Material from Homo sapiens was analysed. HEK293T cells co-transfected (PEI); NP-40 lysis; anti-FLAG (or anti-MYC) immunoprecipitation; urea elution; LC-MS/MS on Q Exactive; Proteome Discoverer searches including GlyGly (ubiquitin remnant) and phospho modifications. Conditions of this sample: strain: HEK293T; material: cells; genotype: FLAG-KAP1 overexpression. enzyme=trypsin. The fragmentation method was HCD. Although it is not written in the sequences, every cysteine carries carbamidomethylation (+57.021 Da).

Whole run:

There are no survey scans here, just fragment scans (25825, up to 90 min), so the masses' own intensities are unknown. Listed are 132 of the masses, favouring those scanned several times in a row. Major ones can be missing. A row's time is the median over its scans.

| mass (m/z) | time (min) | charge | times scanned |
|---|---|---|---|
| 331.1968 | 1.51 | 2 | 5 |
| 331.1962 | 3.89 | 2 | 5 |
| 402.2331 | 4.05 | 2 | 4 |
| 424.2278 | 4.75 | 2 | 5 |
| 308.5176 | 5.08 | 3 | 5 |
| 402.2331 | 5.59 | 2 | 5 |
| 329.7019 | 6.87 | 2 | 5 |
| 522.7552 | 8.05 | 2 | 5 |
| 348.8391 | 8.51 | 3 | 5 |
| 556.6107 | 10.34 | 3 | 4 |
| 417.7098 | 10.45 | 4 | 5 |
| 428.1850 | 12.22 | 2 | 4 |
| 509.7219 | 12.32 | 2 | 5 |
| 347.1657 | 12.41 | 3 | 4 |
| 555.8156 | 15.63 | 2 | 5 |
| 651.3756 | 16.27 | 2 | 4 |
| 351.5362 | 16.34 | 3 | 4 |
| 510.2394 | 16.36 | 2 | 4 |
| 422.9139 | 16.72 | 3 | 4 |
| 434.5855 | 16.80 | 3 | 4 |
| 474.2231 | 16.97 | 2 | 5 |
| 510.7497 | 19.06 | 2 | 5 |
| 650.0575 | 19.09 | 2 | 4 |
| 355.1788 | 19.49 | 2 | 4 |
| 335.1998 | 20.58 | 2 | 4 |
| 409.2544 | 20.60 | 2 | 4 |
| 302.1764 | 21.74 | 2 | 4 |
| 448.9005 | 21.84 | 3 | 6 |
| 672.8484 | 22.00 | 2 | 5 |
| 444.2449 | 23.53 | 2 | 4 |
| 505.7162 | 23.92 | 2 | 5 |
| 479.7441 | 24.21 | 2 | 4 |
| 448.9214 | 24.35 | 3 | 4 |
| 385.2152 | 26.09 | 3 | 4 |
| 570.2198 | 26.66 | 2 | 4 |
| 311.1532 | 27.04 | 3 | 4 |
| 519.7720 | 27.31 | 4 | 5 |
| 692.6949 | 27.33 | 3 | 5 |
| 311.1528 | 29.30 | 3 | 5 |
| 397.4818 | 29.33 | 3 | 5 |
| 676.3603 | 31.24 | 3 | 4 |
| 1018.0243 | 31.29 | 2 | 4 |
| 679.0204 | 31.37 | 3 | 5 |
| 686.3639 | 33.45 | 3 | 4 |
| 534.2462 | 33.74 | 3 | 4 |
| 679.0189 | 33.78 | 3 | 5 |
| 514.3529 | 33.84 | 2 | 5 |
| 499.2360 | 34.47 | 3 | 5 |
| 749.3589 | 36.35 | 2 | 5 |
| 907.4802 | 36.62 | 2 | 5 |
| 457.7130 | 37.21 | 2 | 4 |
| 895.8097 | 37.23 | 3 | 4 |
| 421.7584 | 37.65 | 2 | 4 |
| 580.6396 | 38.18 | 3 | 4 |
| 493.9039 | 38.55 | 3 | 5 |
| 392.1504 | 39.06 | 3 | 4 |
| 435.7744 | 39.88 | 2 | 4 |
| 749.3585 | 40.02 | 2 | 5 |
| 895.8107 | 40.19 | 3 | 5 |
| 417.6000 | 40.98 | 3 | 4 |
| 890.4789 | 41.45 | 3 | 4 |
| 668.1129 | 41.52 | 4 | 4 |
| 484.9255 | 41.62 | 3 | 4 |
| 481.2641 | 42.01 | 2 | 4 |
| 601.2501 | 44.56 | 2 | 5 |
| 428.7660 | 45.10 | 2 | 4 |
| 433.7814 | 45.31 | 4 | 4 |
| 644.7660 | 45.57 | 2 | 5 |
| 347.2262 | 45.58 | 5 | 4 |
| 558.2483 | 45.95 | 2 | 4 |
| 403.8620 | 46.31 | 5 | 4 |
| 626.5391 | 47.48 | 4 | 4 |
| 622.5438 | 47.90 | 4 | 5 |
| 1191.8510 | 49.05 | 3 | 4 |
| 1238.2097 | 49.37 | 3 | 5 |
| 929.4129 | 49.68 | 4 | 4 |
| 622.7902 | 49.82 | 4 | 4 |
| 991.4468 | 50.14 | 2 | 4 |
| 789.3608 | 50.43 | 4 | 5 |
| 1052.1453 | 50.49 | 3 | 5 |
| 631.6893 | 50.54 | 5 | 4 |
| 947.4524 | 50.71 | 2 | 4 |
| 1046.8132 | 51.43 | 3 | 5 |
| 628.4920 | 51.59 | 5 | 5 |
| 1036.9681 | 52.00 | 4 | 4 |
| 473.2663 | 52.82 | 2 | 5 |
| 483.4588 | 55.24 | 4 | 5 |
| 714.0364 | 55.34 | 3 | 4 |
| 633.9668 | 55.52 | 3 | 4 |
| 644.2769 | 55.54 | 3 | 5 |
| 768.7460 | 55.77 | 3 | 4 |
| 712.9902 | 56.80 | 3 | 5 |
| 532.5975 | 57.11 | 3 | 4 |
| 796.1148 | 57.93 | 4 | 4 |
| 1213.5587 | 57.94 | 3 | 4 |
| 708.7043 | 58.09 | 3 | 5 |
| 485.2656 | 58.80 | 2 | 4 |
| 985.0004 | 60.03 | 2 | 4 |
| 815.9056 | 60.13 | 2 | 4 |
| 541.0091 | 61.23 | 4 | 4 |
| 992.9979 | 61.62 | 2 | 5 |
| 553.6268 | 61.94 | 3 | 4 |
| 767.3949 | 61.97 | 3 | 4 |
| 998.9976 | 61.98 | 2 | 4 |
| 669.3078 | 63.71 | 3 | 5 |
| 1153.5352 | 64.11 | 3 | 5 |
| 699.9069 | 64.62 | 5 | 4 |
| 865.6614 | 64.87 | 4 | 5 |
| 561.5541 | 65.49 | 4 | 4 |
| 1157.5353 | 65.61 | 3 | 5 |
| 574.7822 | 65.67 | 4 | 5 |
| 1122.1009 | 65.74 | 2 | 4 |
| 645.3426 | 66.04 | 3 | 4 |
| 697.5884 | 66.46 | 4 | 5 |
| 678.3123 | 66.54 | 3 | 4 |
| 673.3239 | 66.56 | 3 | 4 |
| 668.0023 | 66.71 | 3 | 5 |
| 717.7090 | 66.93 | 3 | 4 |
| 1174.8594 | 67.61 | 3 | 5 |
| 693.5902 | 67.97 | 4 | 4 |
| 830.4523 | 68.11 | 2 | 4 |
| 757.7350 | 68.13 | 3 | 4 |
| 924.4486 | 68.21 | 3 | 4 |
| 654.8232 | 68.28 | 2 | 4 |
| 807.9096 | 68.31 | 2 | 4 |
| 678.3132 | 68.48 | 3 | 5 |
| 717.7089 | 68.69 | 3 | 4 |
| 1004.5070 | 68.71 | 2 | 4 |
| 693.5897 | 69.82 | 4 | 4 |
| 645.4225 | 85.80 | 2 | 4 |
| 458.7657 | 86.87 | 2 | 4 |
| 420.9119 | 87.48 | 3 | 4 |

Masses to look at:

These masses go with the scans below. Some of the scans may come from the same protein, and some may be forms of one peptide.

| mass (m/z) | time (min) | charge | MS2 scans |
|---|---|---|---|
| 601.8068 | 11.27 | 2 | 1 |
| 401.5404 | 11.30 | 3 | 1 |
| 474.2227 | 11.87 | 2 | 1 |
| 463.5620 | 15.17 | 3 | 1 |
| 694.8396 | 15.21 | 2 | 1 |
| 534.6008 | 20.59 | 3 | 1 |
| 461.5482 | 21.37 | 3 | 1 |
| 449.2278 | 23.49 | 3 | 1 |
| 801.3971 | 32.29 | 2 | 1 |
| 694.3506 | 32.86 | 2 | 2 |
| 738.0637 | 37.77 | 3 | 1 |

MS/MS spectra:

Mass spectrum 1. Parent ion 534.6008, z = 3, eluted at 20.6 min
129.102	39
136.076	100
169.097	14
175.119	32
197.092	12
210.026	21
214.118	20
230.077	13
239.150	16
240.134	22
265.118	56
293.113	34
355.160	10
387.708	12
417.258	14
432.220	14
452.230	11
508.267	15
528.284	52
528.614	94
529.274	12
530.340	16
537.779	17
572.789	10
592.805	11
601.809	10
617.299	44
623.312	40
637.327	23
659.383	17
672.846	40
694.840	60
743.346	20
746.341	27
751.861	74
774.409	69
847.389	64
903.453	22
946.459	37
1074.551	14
Candidate: VNDAQKVTEGQQER
Confidence: very strong
Peak annotations: y13^2+ (751.861); y7 (847.389); y12^2+ (694.840); y5 (617.299); y8 (946.459); y1 (175.119); y6 (746.341); y11^2+ (637.327); b2 (214.118); y13-NH3^2+ (743.346); y9^2+ (537.779); y9 (1074.551); y3 (432.220); int(ND) (230.077); b2-NH3 (197.092); y10-H2O^2+ (592.805); y10^2+ (601.809)

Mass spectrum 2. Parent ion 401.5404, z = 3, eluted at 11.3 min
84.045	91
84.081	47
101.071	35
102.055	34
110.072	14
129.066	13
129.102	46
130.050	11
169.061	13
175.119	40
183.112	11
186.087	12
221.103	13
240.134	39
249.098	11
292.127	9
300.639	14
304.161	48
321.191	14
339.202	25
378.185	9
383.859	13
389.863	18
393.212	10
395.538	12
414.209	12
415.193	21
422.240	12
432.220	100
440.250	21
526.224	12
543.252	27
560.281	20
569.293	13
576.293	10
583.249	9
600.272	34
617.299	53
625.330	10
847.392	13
Relative to scan 1, the neutral mass is about 399.18 Da lighter. The peaks in common include scan 1's y1, y3, y5 and y7.
Candidate: QKVTEGQQER
Confidence: very strong
Peak annotations: y3 (432.220); imm. E-H2O (84.045); y5 (617.299); y2 (304.161); imm. K-NH3 (84.081); y1 (175.119); b2-NH3 (240.134); a1 (101.071); imm. E (102.055); y5-NH3 (600.272); y4-NH3 (543.252); b3-NH3 (339.202); y3-NH3 (415.193); b4-NH3 (440.250); y4 (560.281); y5-NH3^2+ (300.639); b5-NH3 (569.293); y7 (847.392); prec-H2O^3+ (395.538); int(GQ) (186.087); y3-H2O (414.209); b6-H2O (625.330)

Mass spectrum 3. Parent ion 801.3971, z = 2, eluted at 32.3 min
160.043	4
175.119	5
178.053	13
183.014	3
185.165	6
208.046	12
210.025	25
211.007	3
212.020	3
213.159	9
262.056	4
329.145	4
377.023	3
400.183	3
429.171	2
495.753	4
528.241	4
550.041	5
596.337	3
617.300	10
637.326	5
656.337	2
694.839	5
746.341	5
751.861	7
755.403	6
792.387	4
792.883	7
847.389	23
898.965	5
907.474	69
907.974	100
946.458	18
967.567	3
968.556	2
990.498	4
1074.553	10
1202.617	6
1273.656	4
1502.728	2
The same neutral mass as scan 1, at another charge, but 12 min later. Recurring here: that scan's y5, y6, y7, y8, y9, y11^2+, y12^2+ and y13^2+.
Candidate: VNDAQKVTEGQQER
Confidence: very strong
Peak annotations: y7 (847.389); y8 (946.458); y9 (1074.553); y5 (617.300); y13^2+ (751.861); prec-NH3^2+ (792.883); y10 (1202.617); b7 (755.403); y6 (746.341); y1 (175.119); y11^2+ (637.326); y12^2+ (694.839); b5 (528.241); y11 (1273.656); b3 (329.145); prec-H2O^2+ (792.387); b4 (400.183); b6 (656.337); y13 (1502.728); int(NDAQ) (429.171)

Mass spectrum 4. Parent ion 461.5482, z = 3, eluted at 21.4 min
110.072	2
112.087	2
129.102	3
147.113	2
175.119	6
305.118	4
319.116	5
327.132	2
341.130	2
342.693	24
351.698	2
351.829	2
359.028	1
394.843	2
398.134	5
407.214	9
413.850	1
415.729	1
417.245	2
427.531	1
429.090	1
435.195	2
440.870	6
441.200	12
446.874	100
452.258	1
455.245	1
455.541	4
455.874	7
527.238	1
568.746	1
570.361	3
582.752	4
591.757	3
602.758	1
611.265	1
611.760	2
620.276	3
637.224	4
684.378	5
Candidate: VTEGQQERLER with a calcium ion in place of two protons (+37.947 Da); the site is not settled
Confidence: strong
Peak annotations: y5-H2O^2+ (342.693); y6-NH3^2+ (407.214); prec-NH3^3+ (455.874); y1 (175.119); y5-H2O (684.378); prec-H2O^3+ (455.541); y9-H2O^2+ (582.752); y9^2+ (591.757); y5^2+ (351.698); y3 (417.245); y9^3+ (394.843); imm. R-NH3 (112.087); y6^2+ (415.729)

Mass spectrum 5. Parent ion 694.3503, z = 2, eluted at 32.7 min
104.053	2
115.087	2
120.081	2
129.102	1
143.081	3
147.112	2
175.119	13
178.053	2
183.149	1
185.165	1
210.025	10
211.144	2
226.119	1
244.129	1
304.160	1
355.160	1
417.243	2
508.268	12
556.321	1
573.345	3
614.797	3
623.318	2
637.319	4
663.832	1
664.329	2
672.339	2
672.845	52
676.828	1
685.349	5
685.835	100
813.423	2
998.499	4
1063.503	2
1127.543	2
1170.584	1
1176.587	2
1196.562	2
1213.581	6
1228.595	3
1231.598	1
Candidate: [+43.0058]-VTEGQQERLER
Confidence: strong
Peak annotations: prec-NH3^2+ (685.835); y1 (175.119); y8^2+ (508.268); b10 (1213.581); prec-H2O^2+ (685.349); y8-NH3 (998.499); y4 (573.345); b1 (143.081); y10-NH3^2+ (614.797); y10-NH3 (1228.595); b10-NH3 (1196.562); a1 (115.087); y10^2+ (623.318); y6-NH3 (813.423); y9-NH3 (1127.543); y3 (417.243); b2 (244.129); b3-H2O (355.160); y2 (304.160); y4-NH3 (556.321); b2-H2O (226.119)

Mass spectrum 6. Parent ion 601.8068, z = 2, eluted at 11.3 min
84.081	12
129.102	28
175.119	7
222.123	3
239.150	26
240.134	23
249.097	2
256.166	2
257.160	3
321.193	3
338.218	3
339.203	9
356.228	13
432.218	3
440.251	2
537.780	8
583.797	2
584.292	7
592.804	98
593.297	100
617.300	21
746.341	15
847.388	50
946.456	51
The same neutral mass as scan 2, at another charge and at about the same time. The peaks in common include that scan's y1, y3, y5 and y7.
Candidate: QKVTEGQQER
Confidence: very strong
Peak annotations: prec-NH3^2+ (593.297); prec-H2O^2+ (592.804); y8 (946.456); y7 (847.388); b2-H2O (239.150); b2-NH3 (240.134); y5 (617.300); y6 (746.341); b3 (356.228); imm. K-NH3 (84.081); b3-NH3 (339.203); y9^2+ (537.780); y1 (175.119); y3 (432.218); b3-H2O (338.218); b2 (257.160); b4-NH3 (440.251)

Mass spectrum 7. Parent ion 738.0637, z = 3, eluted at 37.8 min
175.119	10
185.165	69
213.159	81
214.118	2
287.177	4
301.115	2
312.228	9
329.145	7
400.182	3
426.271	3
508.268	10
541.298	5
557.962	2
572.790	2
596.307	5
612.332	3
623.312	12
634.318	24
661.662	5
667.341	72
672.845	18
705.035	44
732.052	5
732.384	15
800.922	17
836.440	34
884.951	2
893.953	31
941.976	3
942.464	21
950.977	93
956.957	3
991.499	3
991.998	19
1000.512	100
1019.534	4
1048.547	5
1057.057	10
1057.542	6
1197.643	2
Against scan 5, this peptide measures about 824.48 Da heavier. The peaks in common include scan 5's y1, y8^2+ and y10^2+.
Candidate: VLVNDAQKVTEGQQERLER
Confidence: very strong
Peak annotations: y17^2+ (1000.512); y16^2+ (950.977); b2 (213.159); y17^3+ (667.341); a2 (185.165); y18^3+ (705.035); y14^2+ (836.440); y15^2+ (893.953); y16^3+ (634.318); y16-NH3^2+ (942.464); y17-NH3^2+ (991.998); y11^2+ (672.845); y13^2+ (800.922); prec-NH3^3+ (732.384); y10^2+ (623.312); y1 (175.119); y18^2+ (1057.057); y8^2+ (508.268); b3 (312.228); int(VND) (329.145); prec-H2O^3+ (732.052); b5 (541.298); y18-NH3^2+ (1048.547); y4^2+ (287.177); b18^2+ (1019.534); y16-H2O^2+ (941.976); b4 (426.271); int(VNDA) (400.182); b6 (612.332); y17-H2O^2+ (991.499); int(NDA) (301.115); int(VN) (214.118); y15-H2O^2+ (884.951); b11 (1197.643); y9^2+ (572.790)

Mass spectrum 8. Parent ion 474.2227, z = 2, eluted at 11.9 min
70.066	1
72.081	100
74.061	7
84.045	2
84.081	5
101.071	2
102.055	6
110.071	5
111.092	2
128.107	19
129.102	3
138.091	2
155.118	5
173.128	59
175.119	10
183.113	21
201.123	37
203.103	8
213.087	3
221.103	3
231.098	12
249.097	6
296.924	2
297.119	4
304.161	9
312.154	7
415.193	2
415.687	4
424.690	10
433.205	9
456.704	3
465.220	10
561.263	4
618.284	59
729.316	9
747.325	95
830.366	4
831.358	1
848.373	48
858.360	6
Relative to scan 3, the neutral mass is about 654.35 Da lighter. Shared peaks include scan 3's y1. Shifted by that mass, divided by the ion's charge: that scan's y13 to 848.373 (y7 here), y13^2+ to 424.690 (y7^2+ here).
Candidate: VTEGQQ[+0.9840]ER
Confidence: strong
Peak annotations: imm. V (72.081); y6 (747.325); a2 (173.128); y5 (618.284); y7 (848.373); b2 (201.123); b2-H2O (183.113); int(TE) (231.098); y1 (175.119); y7^2+ (424.690); prec-H2O^2+ (465.220); y3 (433.205); y2 (304.161); y6-H2O (729.316); int(TE-CO) (203.103); imm. T (74.061); b3-H2O (312.154); imm. E (102.055); y4 (561.263); y7-H2O (830.366); y7-H2O^2+ (415.687); int(TE-H2O) (213.087); imm. E-H2O (84.045); imm. Q (101.071); y3-H2O (415.193)

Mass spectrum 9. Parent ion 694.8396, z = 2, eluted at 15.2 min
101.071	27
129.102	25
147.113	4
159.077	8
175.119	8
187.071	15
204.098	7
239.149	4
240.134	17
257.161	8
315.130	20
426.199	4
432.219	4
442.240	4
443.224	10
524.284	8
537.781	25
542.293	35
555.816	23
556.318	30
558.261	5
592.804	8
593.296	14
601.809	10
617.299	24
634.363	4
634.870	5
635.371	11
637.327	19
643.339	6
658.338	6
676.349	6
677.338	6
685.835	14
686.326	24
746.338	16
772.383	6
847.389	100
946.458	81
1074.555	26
Compared with scan 2, this peptide measures about 186.07 Da heavier. Shared peaks include scan 2's y1, y3, y5 and y7. Moved by the same mass: that scan's y4 to 746.338 (y6 here).
Candidate: DAQKVTEGQQER
Confidence: very strong
Peak annotations: y7 (847.389); y8 (946.458); b5 (542.293); imm. Q (101.071); y9 (1074.555); y9^2+ (537.781); y5 (617.299); prec-NH3^2+ (686.326); b3 (315.130); y11^2+ (637.327); y6 (746.338); b2 (187.071); y10-NH3^2+ (593.296); prec-H2O^2+ (685.835); y10^2+ (601.809); b4 (443.224); int(QK) (257.161); y1 (175.119); b5-H2O (524.284); a2 (159.077); y10-H2O^2+ (592.804); b7 (772.383); b6 (643.339); y3 (432.219); b4-NH3 (426.199)

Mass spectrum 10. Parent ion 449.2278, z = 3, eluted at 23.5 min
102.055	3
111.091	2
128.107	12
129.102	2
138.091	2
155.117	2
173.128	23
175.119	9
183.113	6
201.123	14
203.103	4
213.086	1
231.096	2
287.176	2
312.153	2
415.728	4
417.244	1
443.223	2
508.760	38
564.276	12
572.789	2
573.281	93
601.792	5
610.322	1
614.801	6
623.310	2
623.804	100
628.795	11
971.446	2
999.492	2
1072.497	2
Compared with scan 8, this peptide measures about 398.23 Da heavier. Recurring here: scan 8's b2 and y1. Shifted by that mass, divided by the ion's charge: scan 8's y7^2+ to 623.804 (y10^2+ here).
Candidate: VTEGQ[+0.9840]QERLER
Confidence: strong
Alternatives: VTEGQQ[+0.9840]ERLER (very weak)
The site of the modification is ambiguous.
Peak annotations (top candidate): y10^2+ (623.804); y9^2+ (573.281); y8^2+ (508.760); a2 (173.128); b2 (201.123); y9-H2O^2+ (564.276); y1 (175.119); b2-H2O (183.113); y10-H2O^2+ (614.801); y6^2+ (415.728); int(TE-CO) (203.103); imm. E (102.055); int(TE) (231.096); y4^2+ (287.176); y8-NH3 (999.492); prec-H2O^3+ (443.223); b3-H2O (312.153); y3 (417.244); int(TE-H2O) (213.086)

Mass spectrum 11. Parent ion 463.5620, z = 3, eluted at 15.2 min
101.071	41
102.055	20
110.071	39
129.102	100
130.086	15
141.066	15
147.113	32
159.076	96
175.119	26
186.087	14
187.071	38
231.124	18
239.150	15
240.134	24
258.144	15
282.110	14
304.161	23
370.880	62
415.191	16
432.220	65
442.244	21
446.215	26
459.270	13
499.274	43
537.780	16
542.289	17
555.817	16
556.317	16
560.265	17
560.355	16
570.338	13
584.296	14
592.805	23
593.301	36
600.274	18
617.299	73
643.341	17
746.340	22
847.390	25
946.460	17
Same neutral mass as scan 9, in a different charge state and at about the same time. The peaks in common include scan 9's b6, y1, y3, y5, y6, y7, y8 and y9^2+.
Candidate: DAQKVTEGQQER
Confidence: very strong
Peak annotations: a2 (159.076); y5 (617.299); y3 (432.220); imm. Q (101.071); b2 (187.071); y10-NH3^2+ (593.301); y1 (175.119); y7 (847.390); y10-H2O^2+ (592.805); y2 (304.161); y6 (746.340); imm. E (102.055); y5-NH3 (600.274); b5 (542.289); b6 (643.341); y8 (946.460); y3-NH3 (415.191); y9^2+ (537.780); int(GQ) (186.087)

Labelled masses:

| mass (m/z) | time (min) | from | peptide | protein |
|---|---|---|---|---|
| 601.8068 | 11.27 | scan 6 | QKVTEGQQER | TRIM28 |
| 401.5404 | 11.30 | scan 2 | QKVTEGQQER | TRIM28 |
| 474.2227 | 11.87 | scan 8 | VTEGQQ[+0.9840]ER | TRIM28 |
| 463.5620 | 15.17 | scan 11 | DAQKVTEGQQER | TRIM28 |
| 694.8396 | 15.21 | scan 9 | DAQKVTEGQQER | TRIM28 |
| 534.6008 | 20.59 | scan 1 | VNDAQKVTEGQQER | TRIM28 |
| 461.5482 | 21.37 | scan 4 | VTEGQQERLER, carrying a calcium ion in place of two protons (+37.947 Da) at an undetermined site | TRIM28 |
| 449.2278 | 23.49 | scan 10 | VTEGQ[+0.9840]QERLER (site uncertain) | TRIM28 |
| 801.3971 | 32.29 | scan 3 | VNDAQKVTEGQQER | TRIM28 |
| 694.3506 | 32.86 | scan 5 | [+43.0058]-VTEGQQERLER | TRIM28 |
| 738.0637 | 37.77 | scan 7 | VLVNDAQKVTEGQQERLER | TRIM28 |

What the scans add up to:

- Scans 1, 2, 3, 4, 5, 6, 7, 8, 9, 10 and 11: 6 peptides of Transcription intermediary factor 1-beta (TRIM28, Q13263). These scans cover residues 312-330 of its 835 residues.